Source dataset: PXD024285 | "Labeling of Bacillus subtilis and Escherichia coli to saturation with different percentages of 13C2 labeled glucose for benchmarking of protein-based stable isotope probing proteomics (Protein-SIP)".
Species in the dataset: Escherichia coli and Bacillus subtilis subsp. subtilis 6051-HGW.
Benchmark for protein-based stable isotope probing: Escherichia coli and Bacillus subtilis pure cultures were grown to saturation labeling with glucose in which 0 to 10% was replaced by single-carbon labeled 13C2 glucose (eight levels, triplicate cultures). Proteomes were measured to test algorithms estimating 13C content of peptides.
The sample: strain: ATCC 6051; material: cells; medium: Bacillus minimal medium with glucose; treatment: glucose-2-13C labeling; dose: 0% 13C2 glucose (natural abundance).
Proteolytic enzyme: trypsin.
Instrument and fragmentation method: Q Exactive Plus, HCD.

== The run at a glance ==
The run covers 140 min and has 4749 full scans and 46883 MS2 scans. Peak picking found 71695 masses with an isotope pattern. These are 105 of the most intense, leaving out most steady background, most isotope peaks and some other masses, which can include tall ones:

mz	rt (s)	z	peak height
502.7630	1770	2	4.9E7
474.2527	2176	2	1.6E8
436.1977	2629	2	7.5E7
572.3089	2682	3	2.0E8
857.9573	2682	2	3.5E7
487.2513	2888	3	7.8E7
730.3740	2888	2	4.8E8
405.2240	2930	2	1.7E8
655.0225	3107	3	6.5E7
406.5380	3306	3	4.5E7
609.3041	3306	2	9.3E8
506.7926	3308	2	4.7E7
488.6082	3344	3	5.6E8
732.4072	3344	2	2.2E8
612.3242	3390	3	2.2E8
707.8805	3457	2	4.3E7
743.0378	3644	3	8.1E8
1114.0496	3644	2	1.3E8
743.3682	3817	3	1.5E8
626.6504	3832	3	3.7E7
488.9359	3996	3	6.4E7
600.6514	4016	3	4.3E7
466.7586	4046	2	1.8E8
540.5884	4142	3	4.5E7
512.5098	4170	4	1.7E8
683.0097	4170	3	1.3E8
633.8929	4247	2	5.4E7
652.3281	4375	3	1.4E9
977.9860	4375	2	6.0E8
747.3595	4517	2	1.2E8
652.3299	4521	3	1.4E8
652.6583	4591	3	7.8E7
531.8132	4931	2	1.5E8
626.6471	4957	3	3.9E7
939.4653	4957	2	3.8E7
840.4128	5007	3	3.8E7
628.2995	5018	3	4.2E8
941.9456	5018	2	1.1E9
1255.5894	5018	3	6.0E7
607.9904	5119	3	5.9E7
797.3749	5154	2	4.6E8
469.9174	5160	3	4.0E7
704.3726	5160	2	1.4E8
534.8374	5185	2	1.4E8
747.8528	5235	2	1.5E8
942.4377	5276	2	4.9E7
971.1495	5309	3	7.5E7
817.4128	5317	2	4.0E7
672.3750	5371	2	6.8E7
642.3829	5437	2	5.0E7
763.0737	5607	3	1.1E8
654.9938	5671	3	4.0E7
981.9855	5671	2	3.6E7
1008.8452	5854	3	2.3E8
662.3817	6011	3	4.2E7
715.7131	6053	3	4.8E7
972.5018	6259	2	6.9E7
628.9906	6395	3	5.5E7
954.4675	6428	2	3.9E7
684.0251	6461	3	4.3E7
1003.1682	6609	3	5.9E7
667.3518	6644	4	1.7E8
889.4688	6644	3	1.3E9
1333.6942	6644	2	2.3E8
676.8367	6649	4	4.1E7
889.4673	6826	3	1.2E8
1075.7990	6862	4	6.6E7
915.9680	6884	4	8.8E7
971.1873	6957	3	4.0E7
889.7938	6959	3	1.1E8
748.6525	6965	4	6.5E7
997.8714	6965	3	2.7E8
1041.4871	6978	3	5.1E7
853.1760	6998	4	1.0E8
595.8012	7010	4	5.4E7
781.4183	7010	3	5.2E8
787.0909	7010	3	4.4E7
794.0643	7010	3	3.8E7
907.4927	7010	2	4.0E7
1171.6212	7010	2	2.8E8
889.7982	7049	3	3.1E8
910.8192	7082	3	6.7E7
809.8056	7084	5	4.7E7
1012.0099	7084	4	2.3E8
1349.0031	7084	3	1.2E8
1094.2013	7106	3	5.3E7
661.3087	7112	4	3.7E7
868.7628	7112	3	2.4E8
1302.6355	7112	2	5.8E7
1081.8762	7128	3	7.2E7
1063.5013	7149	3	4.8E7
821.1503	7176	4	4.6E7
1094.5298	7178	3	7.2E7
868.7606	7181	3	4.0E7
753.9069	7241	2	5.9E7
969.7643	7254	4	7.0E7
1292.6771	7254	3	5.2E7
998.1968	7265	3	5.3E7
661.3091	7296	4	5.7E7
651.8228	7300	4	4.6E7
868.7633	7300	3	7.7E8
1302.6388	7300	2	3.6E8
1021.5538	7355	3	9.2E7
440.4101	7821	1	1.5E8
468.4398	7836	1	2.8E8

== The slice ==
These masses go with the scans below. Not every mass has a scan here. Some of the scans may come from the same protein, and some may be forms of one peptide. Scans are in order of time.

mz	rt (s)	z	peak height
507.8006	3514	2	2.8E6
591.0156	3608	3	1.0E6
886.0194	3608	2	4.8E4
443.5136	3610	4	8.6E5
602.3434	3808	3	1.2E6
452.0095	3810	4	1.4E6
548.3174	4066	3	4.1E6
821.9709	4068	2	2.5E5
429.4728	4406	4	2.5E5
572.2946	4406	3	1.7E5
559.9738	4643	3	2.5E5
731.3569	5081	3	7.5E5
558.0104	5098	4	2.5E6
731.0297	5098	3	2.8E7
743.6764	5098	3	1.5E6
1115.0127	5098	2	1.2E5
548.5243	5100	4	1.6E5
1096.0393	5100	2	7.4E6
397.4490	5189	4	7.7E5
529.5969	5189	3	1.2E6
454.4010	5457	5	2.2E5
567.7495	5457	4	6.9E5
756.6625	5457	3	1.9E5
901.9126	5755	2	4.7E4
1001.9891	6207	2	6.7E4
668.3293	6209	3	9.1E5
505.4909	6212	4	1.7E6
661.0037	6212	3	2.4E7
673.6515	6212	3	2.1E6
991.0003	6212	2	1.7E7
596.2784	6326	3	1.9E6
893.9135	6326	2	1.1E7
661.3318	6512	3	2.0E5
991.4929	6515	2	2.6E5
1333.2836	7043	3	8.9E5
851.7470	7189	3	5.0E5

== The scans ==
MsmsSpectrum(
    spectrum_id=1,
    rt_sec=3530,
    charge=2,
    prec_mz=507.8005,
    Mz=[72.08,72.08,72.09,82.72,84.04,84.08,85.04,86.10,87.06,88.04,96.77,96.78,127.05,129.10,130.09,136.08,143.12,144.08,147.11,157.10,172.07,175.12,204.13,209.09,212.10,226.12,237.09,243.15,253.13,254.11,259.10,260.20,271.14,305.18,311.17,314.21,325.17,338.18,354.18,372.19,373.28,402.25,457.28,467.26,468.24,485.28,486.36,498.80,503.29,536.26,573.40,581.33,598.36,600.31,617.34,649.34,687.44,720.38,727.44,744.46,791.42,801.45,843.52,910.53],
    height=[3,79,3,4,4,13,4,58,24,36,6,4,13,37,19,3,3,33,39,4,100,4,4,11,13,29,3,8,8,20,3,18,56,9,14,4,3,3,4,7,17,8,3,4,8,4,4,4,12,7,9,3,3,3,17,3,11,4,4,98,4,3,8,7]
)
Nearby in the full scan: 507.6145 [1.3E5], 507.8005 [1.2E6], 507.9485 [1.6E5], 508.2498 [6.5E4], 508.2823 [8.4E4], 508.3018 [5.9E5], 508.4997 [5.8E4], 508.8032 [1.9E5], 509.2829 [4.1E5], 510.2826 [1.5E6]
Matches: {"NGVGNSILIK": "confident, 99%"}
From: Enolase (eno, P37869)
Labelled peaks:
147.11,y1 +K
260.20,y2 +I
373.28,y3 +L
486.36,y4 +I
573.40,y5 +S
687.44,y6 +N
744.46,y7 +G
843.52,y8 +V
172.07,b2 +NG
271.14,b3 +V
129.10,y1-H2O
130.09,y1-NH3
727.44,y7-NH3
253.13,b3-H2O
254.11,b3-NH3
87.06,a1
144.08,a2
243.15,a3
498.80,parent-H2O++
157.10,internal-GV
259.10,internal-GNS
314.21,internal-SIL
372.19,internal-GNSI
72.08,immonium V
84.08,immonium K-NH3
86.10,immonium L/I

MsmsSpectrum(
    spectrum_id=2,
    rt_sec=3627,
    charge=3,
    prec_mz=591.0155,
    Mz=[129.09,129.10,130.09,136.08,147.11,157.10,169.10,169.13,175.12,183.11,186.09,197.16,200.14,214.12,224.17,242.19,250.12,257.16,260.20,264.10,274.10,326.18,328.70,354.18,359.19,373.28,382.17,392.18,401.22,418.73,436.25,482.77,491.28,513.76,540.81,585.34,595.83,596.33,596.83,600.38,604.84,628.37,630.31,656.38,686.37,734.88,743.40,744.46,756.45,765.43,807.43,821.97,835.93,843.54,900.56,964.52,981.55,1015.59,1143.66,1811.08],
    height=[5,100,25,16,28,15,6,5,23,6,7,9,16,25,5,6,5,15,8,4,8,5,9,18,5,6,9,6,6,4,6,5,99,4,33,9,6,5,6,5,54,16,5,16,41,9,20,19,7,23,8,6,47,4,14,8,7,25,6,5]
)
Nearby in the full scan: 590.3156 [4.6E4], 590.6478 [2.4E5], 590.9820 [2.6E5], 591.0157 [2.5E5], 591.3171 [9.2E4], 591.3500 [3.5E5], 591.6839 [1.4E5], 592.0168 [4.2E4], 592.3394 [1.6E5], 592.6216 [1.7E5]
Compared with scan 1, this peptide measures about 756.44 Da heavier. Recurring here: scan 1's y1, y2, y3, y7 and y8.
Matches: {"KLSEGIKN(+0.98)GVGNSILIK": "confident, 99%"}
From: Enolase (eno, P37869)
Labelled peaks:
147.11,y1 +K
260.20,y2 +I
373.28,y3 +L
744.46,y7
843.54,y8 +V
900.56,y9 +G
1015.59,y10 +N(+0.98)
1143.66,y11 +K
765.43,y15++
821.97,y16++ +L
242.19,b2 +KL
628.37,b6
756.45,b7 +K
436.25,b8++ +N(+0.98)
129.10,y1-H2O
130.09,y1-NH3
224.17,b2-H2O
585.34,parent-NH3+++
214.12,internal-GVG
274.10,internal-SEG

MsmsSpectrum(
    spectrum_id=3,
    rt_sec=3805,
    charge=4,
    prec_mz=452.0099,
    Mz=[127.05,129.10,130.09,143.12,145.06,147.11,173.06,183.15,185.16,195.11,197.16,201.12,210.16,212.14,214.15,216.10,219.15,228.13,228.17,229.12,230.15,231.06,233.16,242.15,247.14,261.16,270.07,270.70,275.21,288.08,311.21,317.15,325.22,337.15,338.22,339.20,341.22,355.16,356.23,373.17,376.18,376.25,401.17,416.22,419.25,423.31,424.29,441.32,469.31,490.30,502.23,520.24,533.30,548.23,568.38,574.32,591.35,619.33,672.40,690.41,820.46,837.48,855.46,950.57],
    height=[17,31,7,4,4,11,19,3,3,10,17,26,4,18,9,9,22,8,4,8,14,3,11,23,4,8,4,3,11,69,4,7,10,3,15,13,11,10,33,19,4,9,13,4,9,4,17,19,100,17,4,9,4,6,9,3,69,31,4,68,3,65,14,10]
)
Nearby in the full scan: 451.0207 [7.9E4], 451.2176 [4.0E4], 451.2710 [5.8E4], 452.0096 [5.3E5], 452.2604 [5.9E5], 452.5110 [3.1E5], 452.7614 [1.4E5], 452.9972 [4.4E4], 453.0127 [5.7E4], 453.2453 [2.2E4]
Matches: {"KVQLVGDDLFVTNTKK": "confident, 99%"}
From: Enolase (eno, P37869)
Labelled peaks:
147.11,y1 +K
275.21,y2 +K
376.25,y3 +T
490.30,y4 +N
591.35,y5 +T
690.41,y6 +V
837.48,y7 +F
419.25,y7++
950.57,y8 +L
533.30,y9++ +D
619.33,y11++ +GD
228.17,b2 +KV
356.23,b3 +Q
469.31,b4 +L
568.38,b5 +V
855.46,b8 +GDD
129.10,y1-H2O
130.09,y1-NH3
574.32,y5-NH3
672.40,y6-H2O
820.46,y7-NH3
210.16,b2-H2O
338.22,b3-H2O
339.20,b3-NH3
441.32,a4
145.06,internal-GD-CO
173.06,internal-GD
201.12,internal-VT
212.14,internal-TK-H2O
214.15,internal-QL-CO
216.10,internal-TN
219.15,internal-FV-CO
228.13,internal-VQ
229.12,internal-DL
230.15,internal-TK
231.06,internal-DD
233.16,internal-LF-CO
242.15,internal-QL
247.14,internal-FV
261.16,internal-LF
288.08,internal-GDD
317.15,internal-TNT
341.22,internal-VQL
376.18,internal-DLF
401.17,internal-GDDL

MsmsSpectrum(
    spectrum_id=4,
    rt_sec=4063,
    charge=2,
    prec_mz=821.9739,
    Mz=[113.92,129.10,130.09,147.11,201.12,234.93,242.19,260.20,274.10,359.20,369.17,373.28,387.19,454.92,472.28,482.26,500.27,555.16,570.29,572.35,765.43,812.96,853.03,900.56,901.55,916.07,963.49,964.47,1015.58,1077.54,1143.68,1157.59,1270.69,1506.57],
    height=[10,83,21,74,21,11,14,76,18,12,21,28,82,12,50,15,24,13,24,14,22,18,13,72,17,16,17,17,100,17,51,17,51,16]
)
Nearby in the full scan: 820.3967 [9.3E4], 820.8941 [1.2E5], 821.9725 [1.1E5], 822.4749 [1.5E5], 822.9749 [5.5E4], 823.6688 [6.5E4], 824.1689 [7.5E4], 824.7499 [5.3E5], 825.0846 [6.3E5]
Relative to scan 2, the neutral mass is about 128.09 Da lighter. Shared peaks include scan 2's y1, y2, y3, y9, y10, y11 and y15++. Shifted by that mass: that scan's b6 to 500.27 (b5 here).
Matches: {"LSEGIKN(+0.98)GVGNSILIK": "fairly confident, 90%"}
From: Enolase (eno, P37869)
Labelled peaks:
147.11,y1 +K
260.20,y2 +I
373.28,y3 +L
900.56,y9
1015.58,y10 +N(+0.98)
1143.68,y11 +K
572.35,y11++
765.43,y15++
201.12,b2 +LS
387.19,b4 +EG
500.27,b5 +I
1157.59,b12
1270.69,b13 +I
129.10,y1-H2O
130.09,y1-NH3
242.19,y2-H2O
369.17,b4-H2O
482.26,b5-H2O
570.29,b12-H2O++
359.20,a4
472.28,a5
812.96,parent-H2O++
274.10,internal-SEG

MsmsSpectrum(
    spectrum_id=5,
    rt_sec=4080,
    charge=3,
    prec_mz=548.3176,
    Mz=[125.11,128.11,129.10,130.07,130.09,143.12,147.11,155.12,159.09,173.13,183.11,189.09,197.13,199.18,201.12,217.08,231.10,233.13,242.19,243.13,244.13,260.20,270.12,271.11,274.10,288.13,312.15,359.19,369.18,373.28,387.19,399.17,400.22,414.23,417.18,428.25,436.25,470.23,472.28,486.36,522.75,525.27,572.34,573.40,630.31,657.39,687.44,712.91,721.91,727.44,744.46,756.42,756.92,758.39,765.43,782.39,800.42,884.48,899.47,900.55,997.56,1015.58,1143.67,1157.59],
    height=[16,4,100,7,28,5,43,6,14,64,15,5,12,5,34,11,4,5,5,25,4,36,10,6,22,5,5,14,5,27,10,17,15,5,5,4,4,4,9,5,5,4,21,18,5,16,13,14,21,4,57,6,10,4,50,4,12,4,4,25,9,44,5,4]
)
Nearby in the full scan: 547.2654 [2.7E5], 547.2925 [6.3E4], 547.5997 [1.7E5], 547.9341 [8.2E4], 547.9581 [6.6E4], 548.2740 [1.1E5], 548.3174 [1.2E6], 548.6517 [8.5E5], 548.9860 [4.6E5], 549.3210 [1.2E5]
Same neutral mass as scan 4, at another charge and at about the same time. Recurring here: scan 4's y1, y2, y3, y9, y10, y11, y11++ and y15++.
Matches: {"LSEGIKN(+0.98)GVGNSILIK": "confident, 99%"}
From: Enolase (eno, P37869)
Labelled peaks:
147.11,y1 +K
260.20,y2 +I
373.28,y3 +L
486.36,y4 +I
573.40,y5 +S
687.44,y6 +N
744.46,y7 +G
900.55,y9 +GV
1015.58,y10 +N(+0.98)
1143.67,y11 +K
572.34,y11++
657.39,y13++ +GI
721.91,y14++ +E
765.43,y15++ +S
201.12,b2 +LS
387.19,b4 +EG
800.42,b8
899.47,b9 +V
1157.59,b12 +GNS
129.10,y1-H2O
130.09,y1-NH3
242.19,y2-H2O
727.44,y7-NH3
997.56,y10-H2O
712.91,y14-H2O++
756.42,y15-H2O++
756.92,y15-NH3++
183.11,b2-H2O
312.15,b3-H2O
369.18,b4-H2O
173.13,a2
359.19,a4
189.09,internal-SE-CO
217.08,internal-SE
244.13,internal-KN(+0.98)
274.10,internal-SEG
400.22,internal-KN(+0.98)GV
414.23,internal-GIKN(+0.98)
428.25,internal-EGIK

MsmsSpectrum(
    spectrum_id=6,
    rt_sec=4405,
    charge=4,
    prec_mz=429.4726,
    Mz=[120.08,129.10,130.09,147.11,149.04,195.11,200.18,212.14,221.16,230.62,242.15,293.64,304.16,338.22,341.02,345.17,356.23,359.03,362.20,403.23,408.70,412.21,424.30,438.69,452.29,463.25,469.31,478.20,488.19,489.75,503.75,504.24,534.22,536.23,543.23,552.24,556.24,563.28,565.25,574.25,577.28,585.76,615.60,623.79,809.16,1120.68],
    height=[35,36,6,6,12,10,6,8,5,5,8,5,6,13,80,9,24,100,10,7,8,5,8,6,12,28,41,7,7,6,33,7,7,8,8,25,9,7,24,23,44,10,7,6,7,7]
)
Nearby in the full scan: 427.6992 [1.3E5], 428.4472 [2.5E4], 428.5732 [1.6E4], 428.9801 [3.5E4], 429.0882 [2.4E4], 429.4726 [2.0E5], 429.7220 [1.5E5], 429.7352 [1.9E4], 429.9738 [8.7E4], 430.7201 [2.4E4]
Compared with scan 3, this peptide measures about 90.15 Da lighter. Shared peaks include scan 3's b3, b4 and y1. Shifted by that mass, divided by the ion's charge: that scan's y11++ to 574.25 (y10++ here).
Matches: {"KVQLVGDDLFVTNTK plus a calcium ion in place of two protons (+37.947 Da), site not determined": "fairly confident, 90%"}
From: Enolase (eno, P37869)
Labelled peaks:
147.11,y1 +K
362.20,y3 +NT
463.25,y4 +T
574.25,y10++
623.79,y11++ +V
356.23,b3 +KVQ
469.31,b4 +L
503.75,b9++
577.28,b10++ +F
129.10,y1-H2O
130.09,y1-NH3
345.17,y3-NH3
403.23,y7-NH3++
565.25,y10-H2O++
338.22,b3-H2O
452.29,b4-NH3
438.69,b8-NH3++
200.18,a2
242.15,internal-QL
120.08,immonium F

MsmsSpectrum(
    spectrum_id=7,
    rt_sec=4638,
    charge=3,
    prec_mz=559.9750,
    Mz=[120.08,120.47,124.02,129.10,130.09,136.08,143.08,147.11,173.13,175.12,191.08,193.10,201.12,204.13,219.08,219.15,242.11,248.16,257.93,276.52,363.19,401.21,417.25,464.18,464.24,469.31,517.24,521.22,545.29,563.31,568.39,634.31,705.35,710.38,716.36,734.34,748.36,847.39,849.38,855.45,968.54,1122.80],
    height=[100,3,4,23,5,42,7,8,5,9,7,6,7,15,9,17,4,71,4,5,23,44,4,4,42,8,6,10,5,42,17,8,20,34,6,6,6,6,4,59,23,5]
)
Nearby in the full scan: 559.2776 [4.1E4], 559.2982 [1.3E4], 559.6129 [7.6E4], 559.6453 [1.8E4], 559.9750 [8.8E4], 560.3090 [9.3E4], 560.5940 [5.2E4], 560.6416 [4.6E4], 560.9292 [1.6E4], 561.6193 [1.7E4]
Relative to scan 3, this peptide measures about 127.11 Da lighter. Shared peaks include scan 3's b4, b5, b8 and y1. Shifted by that mass: scan 3's y4 to 363.19 (y3 here), y5 to 464.24 (y4 here), y6 to 563.31 (y5 here), y7 to 710.38 (y6 here).
Matches: {"KVQLVGDDLFVTN(+0.98)TK": "confident, 99%"}
From: Enolase (eno, P37869)
Labelled peaks:
147.11,y1 +K
248.16,y2 +T
363.19,y3 +N(+0.98)
464.24,y4 +T
563.31,y5 +V
710.38,y6 +F
469.31,b4
568.39,b5 +V
855.45,b8 +GDD
968.54,b9 +L
129.10,y1-H2O
130.09,y1-NH3
545.29,y5-H2O
173.13,internal-VT-CO
201.12,internal-VT
120.08,immonium F

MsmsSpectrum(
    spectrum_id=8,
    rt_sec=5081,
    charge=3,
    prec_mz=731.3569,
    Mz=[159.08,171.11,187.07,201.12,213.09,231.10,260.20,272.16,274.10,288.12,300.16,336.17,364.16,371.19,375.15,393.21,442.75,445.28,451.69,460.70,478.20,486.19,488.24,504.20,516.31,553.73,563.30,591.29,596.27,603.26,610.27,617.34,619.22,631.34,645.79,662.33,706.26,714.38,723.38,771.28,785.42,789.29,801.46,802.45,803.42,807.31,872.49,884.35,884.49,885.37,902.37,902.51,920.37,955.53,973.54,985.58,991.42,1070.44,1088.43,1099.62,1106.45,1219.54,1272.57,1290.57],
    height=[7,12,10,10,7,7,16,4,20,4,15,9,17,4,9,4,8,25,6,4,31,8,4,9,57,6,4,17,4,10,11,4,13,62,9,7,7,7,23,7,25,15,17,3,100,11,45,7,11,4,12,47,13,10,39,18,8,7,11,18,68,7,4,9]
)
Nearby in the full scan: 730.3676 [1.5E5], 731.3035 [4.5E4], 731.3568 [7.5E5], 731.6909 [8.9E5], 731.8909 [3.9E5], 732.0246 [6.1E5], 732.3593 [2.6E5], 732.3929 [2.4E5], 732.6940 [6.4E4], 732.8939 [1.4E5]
Matches: {"SGETEDSTIADIAVATN(+0.98)AGQIK": "confident, 99%"}
From: Enolase (eno, P37869)
Labelled peaks:
260.20,y2 +IK
445.28,y4 +GQ
516.31,y5 +A
631.34,y6 +N(+0.98)
803.42,y8 +AT
973.54,y10 +AV
274.10,b3 +SGE
375.15,b4 +T
504.20,b5 +E
619.22,b6 +D
706.26,b7 +S
807.31,b8 +T
920.37,b9 +I
991.42,b10 +A
1106.45,b11 +D
1219.54,b12 +I
1290.57,b13 +A
714.38,y7-H2O
785.42,y8-H2O
393.21,y8-H2O++
884.49,y9-H2O
442.75,y9-H2O++
955.53,y10-H2O
486.19,b5-H2O
789.29,b8-H2O
902.37,b9-H2O
1088.43,b11-H2O
1272.57,b13-H2O
159.08,internal-GE-CO
171.11,internal-AV
187.07,internal-GE
213.09,internal-ET-H2O
231.10,internal-ET
272.16,internal-VAT
288.12,internal-GET
300.16,internal-IAD
371.19,internal-ADIA

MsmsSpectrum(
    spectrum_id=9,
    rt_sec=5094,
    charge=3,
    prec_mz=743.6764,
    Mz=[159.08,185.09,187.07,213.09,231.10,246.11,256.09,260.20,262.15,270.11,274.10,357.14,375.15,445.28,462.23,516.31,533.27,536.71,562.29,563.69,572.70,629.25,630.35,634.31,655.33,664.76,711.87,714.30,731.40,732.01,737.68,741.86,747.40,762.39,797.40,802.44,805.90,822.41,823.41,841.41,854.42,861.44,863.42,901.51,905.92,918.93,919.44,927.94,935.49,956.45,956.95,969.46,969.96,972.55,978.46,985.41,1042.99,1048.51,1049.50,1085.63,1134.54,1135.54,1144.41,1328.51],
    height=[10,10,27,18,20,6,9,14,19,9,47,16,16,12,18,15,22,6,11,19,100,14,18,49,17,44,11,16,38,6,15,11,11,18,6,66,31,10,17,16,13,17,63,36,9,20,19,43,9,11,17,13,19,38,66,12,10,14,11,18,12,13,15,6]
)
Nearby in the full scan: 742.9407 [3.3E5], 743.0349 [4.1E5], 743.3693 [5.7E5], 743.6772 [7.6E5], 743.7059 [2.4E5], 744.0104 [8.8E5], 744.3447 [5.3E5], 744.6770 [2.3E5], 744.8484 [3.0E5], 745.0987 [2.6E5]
Compared with scan 8, this peptide measures about 36.96 Da heavier. The peaks in common include that scan's b3, b4, y2, y4 and y5.
Matches: {"SGETEDSTIADIAVATNAGQIK and a calcium ion in place of two protons (+37.947 Da), position not fixed by the fragments": "fairly confident, 90%"}
From: Enolase (eno, P37869)
Labelled peaks:
260.20,y2 +IK
445.28,y4 +GQ
516.31,y5 +A
630.35,y6 +N
731.40,y7 +T
802.44,y8 +A
901.51,y9 +V
972.55,y10 +A
1085.63,y11 +I
655.33,y13++ +AD(+37.95)
711.87,y14++ +I
762.39,y15++ +T
805.90,y16++ +S
863.42,y17++ +D
927.94,y18++ +E
978.46,y19++ +T
1042.99,y20++ +E
274.10,b3 +SGE
375.15,b4 +T
1144.41,b11
1328.51,b13 +IA
797.40,y16-NH3++
854.42,y17-H2O++
918.93,y18-H2O++
969.46,y19-H2O++
969.96,y19-NH3++
256.09,b3-H2O
357.14,b4-H2O
246.11,a3
737.68,parent-H2O+++
159.08,internal-GE-CO
187.07,internal-GE
213.09,internal-ET-H2O
231.10,internal-ET

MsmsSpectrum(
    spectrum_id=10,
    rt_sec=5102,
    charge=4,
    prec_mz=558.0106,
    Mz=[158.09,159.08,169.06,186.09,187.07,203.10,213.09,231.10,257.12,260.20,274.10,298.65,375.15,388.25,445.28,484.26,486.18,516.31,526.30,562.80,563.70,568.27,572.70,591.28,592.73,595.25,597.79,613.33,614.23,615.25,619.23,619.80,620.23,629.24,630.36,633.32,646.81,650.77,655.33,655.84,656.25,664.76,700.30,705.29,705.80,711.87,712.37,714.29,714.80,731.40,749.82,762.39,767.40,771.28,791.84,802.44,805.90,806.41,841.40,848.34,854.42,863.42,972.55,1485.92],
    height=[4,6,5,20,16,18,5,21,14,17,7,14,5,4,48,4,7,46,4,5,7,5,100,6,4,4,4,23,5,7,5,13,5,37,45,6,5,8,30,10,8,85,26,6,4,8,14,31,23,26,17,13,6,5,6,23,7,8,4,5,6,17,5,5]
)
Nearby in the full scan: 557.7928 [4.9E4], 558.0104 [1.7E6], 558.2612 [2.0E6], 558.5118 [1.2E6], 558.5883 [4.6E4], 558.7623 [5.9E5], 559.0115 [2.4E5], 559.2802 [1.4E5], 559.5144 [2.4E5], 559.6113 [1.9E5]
Same neutral mass as scan 9, at another charge and at about the same time. Shared peaks include scan 9's y7, y8, y10, y13++, y14++, y15++, y16++ and y17++.
Matches: {"SGETEDSTIADIAVATNAGQIK with a calcium ion in place of two protons (+37.947 Da); the site is not settled": "fairly confident, 90%"}
From: Enolase (eno, P37869)
Labelled peaks:
260.20,y2 +IK
388.25,y3 +Q
445.28,y4 +G
516.31,y5 +A
630.36,y6 +N
731.40,y7 +T
802.44,y8 +A
972.55,y10 +AV
619.80,y12++ +D(+37.95)I
655.33,y13++ +A
711.87,y14++ +I
762.39,y15++ +T
805.90,y16++ +S
863.42,y17++ +D
274.10,b3 +SGE
375.15,b4 +T
619.23,b6 +ED
613.33,y6-NH3
646.81,y13-NH3++
854.42,y17-H2O++
486.18,b5-H2O
257.12,internal-AGQ
712.37,y14++ isotope
806.41,y16++ isotope

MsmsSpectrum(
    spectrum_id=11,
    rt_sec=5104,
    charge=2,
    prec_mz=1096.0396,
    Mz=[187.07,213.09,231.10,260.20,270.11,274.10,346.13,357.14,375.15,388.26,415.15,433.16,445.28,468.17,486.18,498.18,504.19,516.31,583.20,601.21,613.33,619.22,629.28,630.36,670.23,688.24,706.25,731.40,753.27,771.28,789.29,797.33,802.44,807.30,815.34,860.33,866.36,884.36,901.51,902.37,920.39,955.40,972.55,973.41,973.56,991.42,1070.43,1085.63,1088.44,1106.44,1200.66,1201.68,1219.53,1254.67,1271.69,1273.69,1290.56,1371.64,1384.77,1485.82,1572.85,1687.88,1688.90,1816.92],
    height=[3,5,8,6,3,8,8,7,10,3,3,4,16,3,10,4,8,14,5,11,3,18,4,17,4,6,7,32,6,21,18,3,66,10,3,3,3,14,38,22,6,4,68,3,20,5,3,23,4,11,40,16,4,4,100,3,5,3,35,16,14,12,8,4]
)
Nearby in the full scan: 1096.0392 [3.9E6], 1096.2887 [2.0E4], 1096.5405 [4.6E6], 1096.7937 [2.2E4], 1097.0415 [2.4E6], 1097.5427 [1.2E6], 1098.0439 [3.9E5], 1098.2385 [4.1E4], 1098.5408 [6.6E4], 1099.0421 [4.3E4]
Against scan 8, the neutral mass is about 0.98 Da lighter. The peaks in common include scan 8's b9, b10, b11, b12, b13, y2, y4 and y5. Moved by the same mass: that scan's y6 to 630.36, y8 to 802.44, y10 to 972.55.
Matches: {"SGETEDSTIADIAVATNAGQIK": "confident, 99%"}
From: Enolase (eno, P37869)
Labelled peaks:
260.20,y2 +IK
388.26,y3 +Q
445.28,y4 +G
516.31,y5 +A
630.36,y6 +N
731.40,y7 +T
802.44,y8 +A
901.51,y9 +V
972.55,y10 +A
1085.63,y11 +I
1200.66,y12 +D
1271.69,y13 +A
1384.77,y14 +I
1485.82,y15 +T
1572.85,y16 +S
1687.88,y17 +D
1816.92,y18 +E
274.10,b3 +SGE
375.15,b4 +T
504.19,b5 +E
619.22,b6 +D
706.25,b7 +S
807.30,b8 +T
920.39,b9 +I
991.42,b10 +A
1106.44,b11 +D
1219.53,b12 +I
1290.56,b13 +A
613.33,y6-NH3
1254.67,y13-NH3
357.14,b4-H2O
486.18,b5-H2O
601.21,b6-H2O
688.24,b7-H2O
789.29,b8-H2O
902.37,b9-H2O
973.41,b10-H2O
1088.44,b11-H2O
187.07,internal-GE
213.09,internal-ET-H2O
231.10,internal-ET
346.13,internal-TED
433.16,internal-TEDS

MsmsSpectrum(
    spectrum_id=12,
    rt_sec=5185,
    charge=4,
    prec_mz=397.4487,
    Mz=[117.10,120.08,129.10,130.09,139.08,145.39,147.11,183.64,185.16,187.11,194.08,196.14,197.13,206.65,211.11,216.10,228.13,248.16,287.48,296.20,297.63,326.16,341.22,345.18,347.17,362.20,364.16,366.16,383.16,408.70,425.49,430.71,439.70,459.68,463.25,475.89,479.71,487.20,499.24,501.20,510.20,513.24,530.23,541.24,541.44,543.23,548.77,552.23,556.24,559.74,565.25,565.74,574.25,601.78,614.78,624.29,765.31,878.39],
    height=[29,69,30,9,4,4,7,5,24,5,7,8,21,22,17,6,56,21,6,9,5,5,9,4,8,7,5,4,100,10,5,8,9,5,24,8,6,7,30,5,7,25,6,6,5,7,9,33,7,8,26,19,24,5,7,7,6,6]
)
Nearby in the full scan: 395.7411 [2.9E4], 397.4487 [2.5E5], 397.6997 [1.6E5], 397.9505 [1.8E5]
Relative to scan 6, this peptide measures about 128.10 Da lighter. Recurring here: scan 6's y1, y3, y4 and y10++. Shifted by that mass: scan 6's b3 to 228.13 (b2 here), b4 to 341.22 (b3 here).
Matches: {"VQLVGDDLFVTNTK, carrying a calcium ion in place of two protons (+37.947 Da) at an undetermined site": "fairly confident, 90%"}
From: Enolase (eno, P37869)
Labelled peaks:
147.11,y1 +K
248.16,y2 +T
362.20,y3 +N
463.25,y4 +T
574.25,y10++
228.13,b2 +VQ
341.22,b3 +L
765.31,b7
878.39,b8 +L
129.10,y1-H2O
130.09,y1-NH3
345.18,y3-NH3
565.25,y10-H2O++
565.74,y10-NH3++
614.78,y11-H2O++
211.11,b2-NH3
120.08,immonium F

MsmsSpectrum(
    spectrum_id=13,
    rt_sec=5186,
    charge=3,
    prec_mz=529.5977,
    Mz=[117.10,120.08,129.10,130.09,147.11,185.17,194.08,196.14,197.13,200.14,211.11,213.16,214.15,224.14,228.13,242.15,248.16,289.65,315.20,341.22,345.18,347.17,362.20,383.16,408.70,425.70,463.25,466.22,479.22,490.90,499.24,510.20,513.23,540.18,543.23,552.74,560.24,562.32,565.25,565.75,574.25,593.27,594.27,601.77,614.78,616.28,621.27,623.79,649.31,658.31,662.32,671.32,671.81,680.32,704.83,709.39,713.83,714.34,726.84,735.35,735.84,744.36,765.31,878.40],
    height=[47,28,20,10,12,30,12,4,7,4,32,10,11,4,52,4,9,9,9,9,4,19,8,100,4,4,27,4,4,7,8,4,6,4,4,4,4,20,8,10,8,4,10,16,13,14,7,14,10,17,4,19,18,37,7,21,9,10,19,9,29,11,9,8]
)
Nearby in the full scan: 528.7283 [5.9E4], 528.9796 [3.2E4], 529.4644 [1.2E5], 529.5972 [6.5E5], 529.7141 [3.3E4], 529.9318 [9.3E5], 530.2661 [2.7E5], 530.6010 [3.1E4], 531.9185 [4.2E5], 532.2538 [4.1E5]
Same neutral mass as scan 12, at another charge and at about the same time. A modification may sit on another residue here, which would move the fragments between the two sites. The peaks in common include that scan's b3, b7, b8, y1, y2, y3, y4 and y10++.
Matches: {"VQLVGDDLFVTNTK with a calcium ion in place of two protons (+37.947 Da) (unlocalised)": "fairly confident, 90%"}
From: Enolase (eno, P37869)
Labelled peaks:
147.11,y1 +K
248.16,y2 +T
362.20,y3 +N
463.25,y4 +T
562.32,y5 +V
709.39,y6 +F
574.25,y10++
623.79,y11++ +V
680.32,y12++ +L
744.36,y13++ +Q
228.13,b2 +VQ
341.22,b3 +L
765.31,b7
878.40,b8 +L
129.10,y1-H2O
130.09,y1-NH3
345.18,y3-NH3
479.22,y8-H2O++
565.25,y10-H2O++
614.78,y11-H2O++
671.32,y12-H2O++
671.81,y12-NH3++
735.35,y13-H2O++
735.84,y13-NH3++
211.11,b2-NH3
200.14,a2
185.17,internal-LV-CO
213.16,internal-LV
214.15,internal-QL-CO
242.15,internal-QL
120.08,immonium F
565.75,y10-H2O++ isotope

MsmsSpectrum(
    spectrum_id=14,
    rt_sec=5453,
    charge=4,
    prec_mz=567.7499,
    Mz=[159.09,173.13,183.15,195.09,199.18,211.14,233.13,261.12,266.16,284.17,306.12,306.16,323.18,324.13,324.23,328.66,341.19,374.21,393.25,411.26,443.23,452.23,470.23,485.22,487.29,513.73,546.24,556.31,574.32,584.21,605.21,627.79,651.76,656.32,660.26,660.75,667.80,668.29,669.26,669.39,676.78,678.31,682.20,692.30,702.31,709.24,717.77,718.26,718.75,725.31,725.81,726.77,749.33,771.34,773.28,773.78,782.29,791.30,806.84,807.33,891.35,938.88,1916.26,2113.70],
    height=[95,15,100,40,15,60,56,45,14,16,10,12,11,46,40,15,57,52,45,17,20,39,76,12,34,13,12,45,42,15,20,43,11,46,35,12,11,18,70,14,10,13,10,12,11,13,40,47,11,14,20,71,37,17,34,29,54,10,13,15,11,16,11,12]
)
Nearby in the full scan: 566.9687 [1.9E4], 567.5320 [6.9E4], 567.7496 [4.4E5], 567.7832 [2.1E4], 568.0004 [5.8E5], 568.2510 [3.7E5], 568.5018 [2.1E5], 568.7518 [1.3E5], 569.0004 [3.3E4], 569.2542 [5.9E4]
Matches: {"YPIISIEDGLDENDWEGHK and a calcium ion in place of two protons (+37.947 Da), position not fixed by the fragments": "fairly confident, 90%"}
From: Enolase (eno, P37869)
Labelled peaks:
284.17,y2 +HK
341.19,y3 +G
470.23,y4 +E
656.32,y5 +W
328.66,y5++
771.34,y6 +D
584.21,y9++ +D(+37.95)EN
669.26,y11++ +GL
726.77,y12++ +D
791.30,y13++ +E
891.35,y15++ +SI
702.31,y18+++ +PII
261.12,b2 +YP
374.21,b3 +I
487.29,b4 +I
574.32,b5 +S
266.16,y2-H2O
323.18,y3-H2O
452.23,y4-H2O
660.26,y11-H2O++
660.75,y11-NH3++
717.77,y12-H2O++
718.26,y12-NH3++
782.29,y13-H2O++
938.88,y16-H2O++
556.31,b5-H2O
669.39,b6-H2O
233.13,a2
183.15,internal-PI-CO
195.09,internal-GH
211.14,internal-PI
306.12,internal-EGH-H2O
324.13,internal-EGH
324.23,internal-PII
411.26,internal-PIIS
159.09,immonium W

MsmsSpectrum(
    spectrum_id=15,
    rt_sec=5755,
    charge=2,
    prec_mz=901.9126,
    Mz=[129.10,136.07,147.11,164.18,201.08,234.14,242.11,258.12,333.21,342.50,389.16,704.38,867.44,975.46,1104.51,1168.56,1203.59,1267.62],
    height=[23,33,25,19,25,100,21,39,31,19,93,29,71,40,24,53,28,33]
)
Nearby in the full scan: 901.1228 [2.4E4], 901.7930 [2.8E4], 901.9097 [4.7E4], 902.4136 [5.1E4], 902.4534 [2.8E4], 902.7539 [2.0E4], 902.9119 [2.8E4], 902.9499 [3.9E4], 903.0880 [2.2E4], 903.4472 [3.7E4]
Matches: {"TSAEM(+15.99)VDWYEELVSK": "confident, 99%"}
From: Enolase (eno, P37869)
Labelled peaks:
147.11,y1 +K
234.14,y2 +S
333.21,y3 +V
704.38,y6 +EEL
867.44,y7 +Y
1168.56,y9 +DW
1267.62,y10 +V
389.16,b4
129.10,y1-H2O
242.11,b3-H2O
201.08,internal-AE
136.07,immonium Y

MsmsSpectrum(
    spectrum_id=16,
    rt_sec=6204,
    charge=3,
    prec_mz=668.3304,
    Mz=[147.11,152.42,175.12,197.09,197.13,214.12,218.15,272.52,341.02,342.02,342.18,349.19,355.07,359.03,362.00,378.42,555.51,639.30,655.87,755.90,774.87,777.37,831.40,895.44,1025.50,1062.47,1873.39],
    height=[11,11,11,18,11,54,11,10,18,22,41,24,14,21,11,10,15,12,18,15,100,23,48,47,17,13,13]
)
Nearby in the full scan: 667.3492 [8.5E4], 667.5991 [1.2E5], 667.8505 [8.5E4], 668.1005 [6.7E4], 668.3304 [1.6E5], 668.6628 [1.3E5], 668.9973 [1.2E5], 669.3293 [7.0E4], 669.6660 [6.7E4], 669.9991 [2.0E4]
Matches: {"VNQIGTLTETFDAIEMAK, carrying a sodium ion in place of a proton (+21.982 Da) at an undetermined site": "fairly confident, 90%"}
From: Enolase (eno, P37869)
Labelled peaks:
147.11,y1 +K
218.15,y2 +A
349.19,y3 +M
777.37,y7
1025.50,y9 +TF
774.87,y14++
831.40,y15++ +I
895.44,y16++ +Q
214.12,b2 +VN
342.18,b3 +Q
197.09,b2-NH3

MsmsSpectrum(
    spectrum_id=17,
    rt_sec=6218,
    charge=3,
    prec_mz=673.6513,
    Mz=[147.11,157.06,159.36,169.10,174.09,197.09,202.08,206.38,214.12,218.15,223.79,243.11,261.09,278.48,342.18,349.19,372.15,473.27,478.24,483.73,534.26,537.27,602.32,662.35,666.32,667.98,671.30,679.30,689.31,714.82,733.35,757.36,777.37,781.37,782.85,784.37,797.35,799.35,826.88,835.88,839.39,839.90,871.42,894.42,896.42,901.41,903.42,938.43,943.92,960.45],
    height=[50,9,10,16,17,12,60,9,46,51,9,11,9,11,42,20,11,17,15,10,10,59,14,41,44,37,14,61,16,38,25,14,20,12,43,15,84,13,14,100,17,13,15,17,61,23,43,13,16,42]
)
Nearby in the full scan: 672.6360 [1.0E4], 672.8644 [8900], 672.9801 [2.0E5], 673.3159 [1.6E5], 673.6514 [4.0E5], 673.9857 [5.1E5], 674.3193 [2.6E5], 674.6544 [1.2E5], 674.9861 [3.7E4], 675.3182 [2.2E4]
Relative to scan 16, this peptide measures about 15.96 Da heavier. The peaks in common include scan 16's b2, b3, y1, y2, y3 and y7. Shifted by that mass, divided by the ion's charge: that scan's y14++ to 782.85, y15++ to 839.39, y16++ to 903.42.
Matches: {"VNQIGTLTETFDAIEMAK with a calcium ion in place of two protons (+37.947 Da); the site is not settled": "fairly confident, 90%"}
From: Enolase (eno, P37869)
Labelled peaks:
147.11,y1 +K
218.15,y2 +A
349.19,y3 +M
478.24,y4 +E
662.35,y6 +AI
777.37,y7 +D
782.85,y14++
839.39,y15++ +I
903.42,y16++ +Q
960.45,y17++ +N
214.12,b2 +VN
342.18,b3 +Q
894.42,y16-H2O++
197.09,b2-NH3
667.98,parent-NH3+++

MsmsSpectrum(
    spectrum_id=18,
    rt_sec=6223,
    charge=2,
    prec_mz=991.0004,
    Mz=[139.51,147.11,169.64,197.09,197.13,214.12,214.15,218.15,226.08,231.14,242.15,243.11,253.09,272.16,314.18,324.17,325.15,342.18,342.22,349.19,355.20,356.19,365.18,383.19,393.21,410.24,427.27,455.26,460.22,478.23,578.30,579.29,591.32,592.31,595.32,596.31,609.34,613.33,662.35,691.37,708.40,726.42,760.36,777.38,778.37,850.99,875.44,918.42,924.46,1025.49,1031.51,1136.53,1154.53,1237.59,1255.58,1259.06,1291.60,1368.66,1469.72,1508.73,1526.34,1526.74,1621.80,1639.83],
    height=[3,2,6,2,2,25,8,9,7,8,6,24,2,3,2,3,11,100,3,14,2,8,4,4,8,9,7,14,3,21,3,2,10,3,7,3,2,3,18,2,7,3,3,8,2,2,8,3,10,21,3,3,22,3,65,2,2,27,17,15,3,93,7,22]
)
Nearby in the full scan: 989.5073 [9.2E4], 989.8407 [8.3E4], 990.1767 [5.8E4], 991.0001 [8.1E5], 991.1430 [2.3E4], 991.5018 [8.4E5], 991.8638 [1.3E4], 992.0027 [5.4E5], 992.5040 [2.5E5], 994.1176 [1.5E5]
Against scan 16, the neutral mass is about 21.98 Da lighter. Shared peaks include that scan's b2, b3, y1, y2, y3, y7 and y9.
Matches: {"VNQIGTLTETFDAIEMAK": "confident, 99%"}
From: Enolase (eno, P37869)
Labelled peaks:
147.11,y1 +K
218.15,y2 +A
349.19,y3 +M
478.23,y4 +E
591.32,y5 +I
662.35,y6 +A
777.38,y7 +D
924.46,y8 +F
1025.49,y9 +T
1154.53,y10 +E
1255.58,y11 +T
1368.66,y12 +L
1469.72,y13 +T
1526.74,y14 +G
1639.83,y15 +I
214.12,b2 +VN
342.18,b3 +Q
455.26,b4 +I
613.33,b6 +GT
726.42,b7 +L
460.22,y4-H2O
760.36,y7-NH3
1136.53,y10-H2O
1237.59,y11-H2O
1508.73,y14-H2O
1621.80,y15-H2O
875.44,y16-H2O++
197.09,b2-NH3
324.17,b3-H2O
325.15,b3-NH3
595.32,b6-H2O
596.31,b6-NH3
708.40,b7-H2O
314.18,a3
427.27,a4
214.15,internal-QI-CO
242.15,internal-QI
243.11,internal-NQ
272.16,internal-IGT
356.19,internal-NQI

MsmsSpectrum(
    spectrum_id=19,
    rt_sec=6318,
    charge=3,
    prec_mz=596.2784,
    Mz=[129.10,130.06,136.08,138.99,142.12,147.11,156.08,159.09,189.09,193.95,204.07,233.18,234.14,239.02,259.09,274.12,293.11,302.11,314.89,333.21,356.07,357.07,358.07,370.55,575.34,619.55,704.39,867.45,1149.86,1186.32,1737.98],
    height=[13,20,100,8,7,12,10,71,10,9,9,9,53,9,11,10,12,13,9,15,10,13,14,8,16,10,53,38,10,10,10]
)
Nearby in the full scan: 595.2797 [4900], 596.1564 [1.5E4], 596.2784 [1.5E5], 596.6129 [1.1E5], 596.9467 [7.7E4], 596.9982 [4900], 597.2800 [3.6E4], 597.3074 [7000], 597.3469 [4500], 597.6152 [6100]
Compared with scan 15, the neutral mass is about 16.00 Da lighter. The peaks in common include that scan's y1, y2, y3, y6 and y7.
Matches: {"TSAEMVDWYEELVSK": "confident, 99%"}
From: Enolase (eno, P37869)
Labelled peaks:
147.11,y1 +K
234.14,y2 +S
333.21,y3 +V
575.34,y5 +EL
704.39,y6 +E
867.45,y7 +Y
189.09,b2 +TS
129.10,y1-H2O
259.09,internal-EE
293.11,internal-YE
302.11,internal-DW
136.08,immonium Y
159.09,immonium W

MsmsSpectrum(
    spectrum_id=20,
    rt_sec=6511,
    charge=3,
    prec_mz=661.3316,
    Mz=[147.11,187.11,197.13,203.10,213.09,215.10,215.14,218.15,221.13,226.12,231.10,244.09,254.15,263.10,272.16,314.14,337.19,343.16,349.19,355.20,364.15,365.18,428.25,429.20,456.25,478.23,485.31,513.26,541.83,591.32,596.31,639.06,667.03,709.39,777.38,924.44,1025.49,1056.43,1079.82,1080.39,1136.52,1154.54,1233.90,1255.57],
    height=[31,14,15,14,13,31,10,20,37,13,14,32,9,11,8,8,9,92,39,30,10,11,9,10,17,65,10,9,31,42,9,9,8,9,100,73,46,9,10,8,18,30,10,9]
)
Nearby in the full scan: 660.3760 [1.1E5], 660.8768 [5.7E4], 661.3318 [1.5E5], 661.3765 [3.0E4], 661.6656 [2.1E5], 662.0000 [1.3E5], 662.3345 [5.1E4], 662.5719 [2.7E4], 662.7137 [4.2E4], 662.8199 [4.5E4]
Against scan 18, the neutral mass is about 0.99 Da heavier. The peaks in common include scan 18's y2, y3, y4, y5, y7, y9, y10 and y11. Shifted by that mass: scan 18's b2 to 215.10, b3 to 343.16, b4 to 456.25.
Matches: {"VN(+0.98)QIGTLTETFDAIEMAK": "confident, 98%"}
From: Enolase (eno, P37869)
Labelled peaks:
147.11,y1 +K
218.15,y2 +A
349.19,y3 +M
478.23,y4 +E
591.32,y5 +I
777.38,y7 +DA
924.44,y8 +F
1025.49,y9 +T
1154.54,y10 +E
1255.57,y11 +T
215.10,b2 +VN(+0.98)
343.16,b3 +Q
456.25,b4 +I
513.26,b5 +G
1136.52,y10-H2O
596.31,b6-H2O
709.39,b7-H2O
187.11,a2
428.25,a4
197.13,internal-TL-H2O
203.10,internal-TE-CO
213.09,internal-TE-H2O
215.14,internal-TL
231.10,internal-TE
244.09,internal-N(+0.98)Q
254.15,internal-IGT-H2O
263.10,internal-FD
272.16,internal-IGT
429.20,internal-DAIE

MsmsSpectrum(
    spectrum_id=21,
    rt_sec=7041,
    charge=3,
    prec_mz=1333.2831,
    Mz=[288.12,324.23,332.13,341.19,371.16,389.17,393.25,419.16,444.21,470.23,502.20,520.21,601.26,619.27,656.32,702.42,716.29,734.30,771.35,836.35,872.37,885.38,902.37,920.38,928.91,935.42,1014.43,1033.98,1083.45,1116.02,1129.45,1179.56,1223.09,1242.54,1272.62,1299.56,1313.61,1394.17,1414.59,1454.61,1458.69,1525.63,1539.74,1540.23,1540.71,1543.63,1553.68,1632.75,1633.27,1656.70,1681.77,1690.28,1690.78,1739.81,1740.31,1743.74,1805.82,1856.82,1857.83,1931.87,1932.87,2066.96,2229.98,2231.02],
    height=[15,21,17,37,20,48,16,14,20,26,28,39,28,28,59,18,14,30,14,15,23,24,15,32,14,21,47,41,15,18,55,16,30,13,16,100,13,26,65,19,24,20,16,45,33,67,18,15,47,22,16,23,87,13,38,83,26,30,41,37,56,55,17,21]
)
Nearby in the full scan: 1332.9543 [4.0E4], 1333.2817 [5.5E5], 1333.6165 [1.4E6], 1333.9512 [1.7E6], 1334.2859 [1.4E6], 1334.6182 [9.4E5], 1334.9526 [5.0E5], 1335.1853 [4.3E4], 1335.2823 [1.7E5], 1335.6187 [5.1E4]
Against scan 14, this peptide measures about 1729.86 Da heavier. Recurring here: that scan's y3, y4, y5 and y6.
Matches: {"TSAEMVDWYEELVSKYPIISIEDGLDENDWEGHK": "confident, 99%"}
From: Enolase (eno, P37869)
Labelled peaks:
341.19,y3 +GHK
470.23,y4 +E
656.32,y5 +W
771.35,y6 +D
885.38,y7 +N
1014.43,y8 +E
1129.45,y9 +D
1242.54,y10 +L
1299.56,y11 +G
1414.59,y12 +D
1543.63,y13 +E
1656.70,y14 +I
1743.74,y15 +S
872.37,y15++
1856.82,y16 +I
928.91,y16++
2066.96,y18 +PI
1033.98,y18++
1179.56,y20++ +KY
1223.09,y21++ +S
1272.62,y22++ +V
1539.74,y26++
1632.75,y27++ +W
1690.28,y28++ +D
1739.81,y29++ +V
389.17,b4
520.21,b5 +M
619.27,b6 +V
734.30,b7 +D
920.38,b8 +W
1083.45,b9 +Y
1454.61,b12 +EEL
1553.68,b13 +V
1931.87,b16 +SKY
1857.83,b32++
1525.63,y13-H2O
1681.77,y28-NH3++
371.16,b4-H2O
502.20,b5-H2O
601.26,b6-H2O
716.29,b7-H2O
902.37,b8-H2O
288.12,internal-SAE
324.23,internal-PII
332.13,internal-AEM
419.16,internal-SAEM
1540.23,y26++ isotope
1690.78,y28++ isotope
1740.31,y29++ isotope
1932.87,b16 isotope

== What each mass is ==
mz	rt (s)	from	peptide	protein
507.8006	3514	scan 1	NGVGNSILIK	eno
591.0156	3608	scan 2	KLSEGIKN(+0.98)GVGNSILIK	eno
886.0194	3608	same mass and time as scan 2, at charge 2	KLSEGIKN(+0.98)GVGNSILIK	eno
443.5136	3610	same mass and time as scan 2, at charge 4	KLSEGIKN(+0.98)GVGNSILIK	eno
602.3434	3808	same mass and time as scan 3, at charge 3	KVQLVGDDLFVTNTKK	eno
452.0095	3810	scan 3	KVQLVGDDLFVTNTKK	eno
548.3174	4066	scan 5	LSEGIKN(+0.98)GVGNSILIK	eno
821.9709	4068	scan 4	LSEGIKN(+0.98)GVGNSILIK	eno
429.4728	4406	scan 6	KVQLVGDDLFVTNTK with a calcium ion in place of two protons (+37.947 Da) (unlocalised)	eno
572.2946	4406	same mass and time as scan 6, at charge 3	KVQLVGDDLFVTNTK and a calcium ion in place of two protons (+37.947 Da), position not fixed by the fragments	eno
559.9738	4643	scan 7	KVQLVGDDLFVTN(+0.98)TK	eno
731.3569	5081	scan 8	SGETEDSTIADIAVATN(+0.98)AGQIK	eno
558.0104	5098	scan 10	SGETEDSTIADIAVATNAGQIK with a calcium ion in place of two protons (+37.947 Da) (unlocalised)	eno
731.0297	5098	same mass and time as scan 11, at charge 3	SGETEDSTIADIAVATNAGQIK	eno
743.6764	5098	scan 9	SGETEDSTIADIAVATNAGQIK and a calcium ion in place of two protons (+37.947 Da), position not fixed by the fragments	eno
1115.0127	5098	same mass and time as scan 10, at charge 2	SGETEDSTIADIAVATNAGQIK and a calcium ion in place of two protons (+37.947 Da), position not fixed by the fragments	eno
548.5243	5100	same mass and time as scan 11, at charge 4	SGETEDSTIADIAVATNAGQIK	eno
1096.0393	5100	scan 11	SGETEDSTIADIAVATNAGQIK	eno
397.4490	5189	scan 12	VQLVGDDLFVTNTK and a calcium ion in place of two protons (+37.947 Da), position not fixed by the fragments	eno
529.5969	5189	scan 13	VQLVGDDLFVTNTK + a calcium ion in place of two protons (+37.947 Da) (site open)	eno
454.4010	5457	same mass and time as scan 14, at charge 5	YPIISIEDGLDENDWEGHK + a calcium ion in place of two protons (+37.947 Da) (site open)	eno
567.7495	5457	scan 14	YPIISIEDGLDENDWEGHK with a calcium ion in place of two protons (+37.947 Da); the site is not settled	eno
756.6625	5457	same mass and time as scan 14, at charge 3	YPIISIEDGLDENDWEGHK + a calcium ion in place of two protons (+37.947 Da) (site open)	eno
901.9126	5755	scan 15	TSAEM(+15.99)VDWYEELVSK	eno
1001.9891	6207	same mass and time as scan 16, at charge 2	VNQIGTLTETFDAIEMAK with a sodium ion in place of a proton (+21.982 Da); the site is not settled	eno
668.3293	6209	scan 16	VNQIGTLTETFDAIEMAK + a sodium ion in place of a proton (+21.982 Da) (site open)	eno
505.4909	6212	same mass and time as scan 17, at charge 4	VNQIGTLTETFDAIEMAK and a calcium ion in place of two protons (+37.947 Da), position not fixed by the fragments	eno
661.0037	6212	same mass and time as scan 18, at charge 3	VNQIGTLTETFDAIEMAK	eno
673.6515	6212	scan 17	VNQIGTLTETFDAIEMAK, carrying a calcium ion in place of two protons (+37.947 Da) at an undetermined site	eno
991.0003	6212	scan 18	VNQIGTLTETFDAIEMAK	eno
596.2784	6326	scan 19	TSAEMVDWYEELVSK	eno
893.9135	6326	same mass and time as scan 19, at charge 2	TSAEMVDWYEELVSK	eno
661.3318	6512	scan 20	VN(+0.98)QIGTLTETFDAIEMAK	eno
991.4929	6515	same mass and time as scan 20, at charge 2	VN(+0.98)QIGTLTETFDAIEMAK	eno
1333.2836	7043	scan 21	TSAEMVDWYEELVSKYPIISIEDGLDENDWEGHK	eno
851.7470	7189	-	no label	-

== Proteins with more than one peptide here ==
- Scans 1, 2, 3, 4, 5, 6, 7, 8, 9, 10, 11, 12, 13, 14, 15, 16, 17, 18, 19, 20 and 21: 11 peptides of Enolase (eno, P37869). These scans cover residues 266-299, 308-357 and 369-390 of its 430 residues.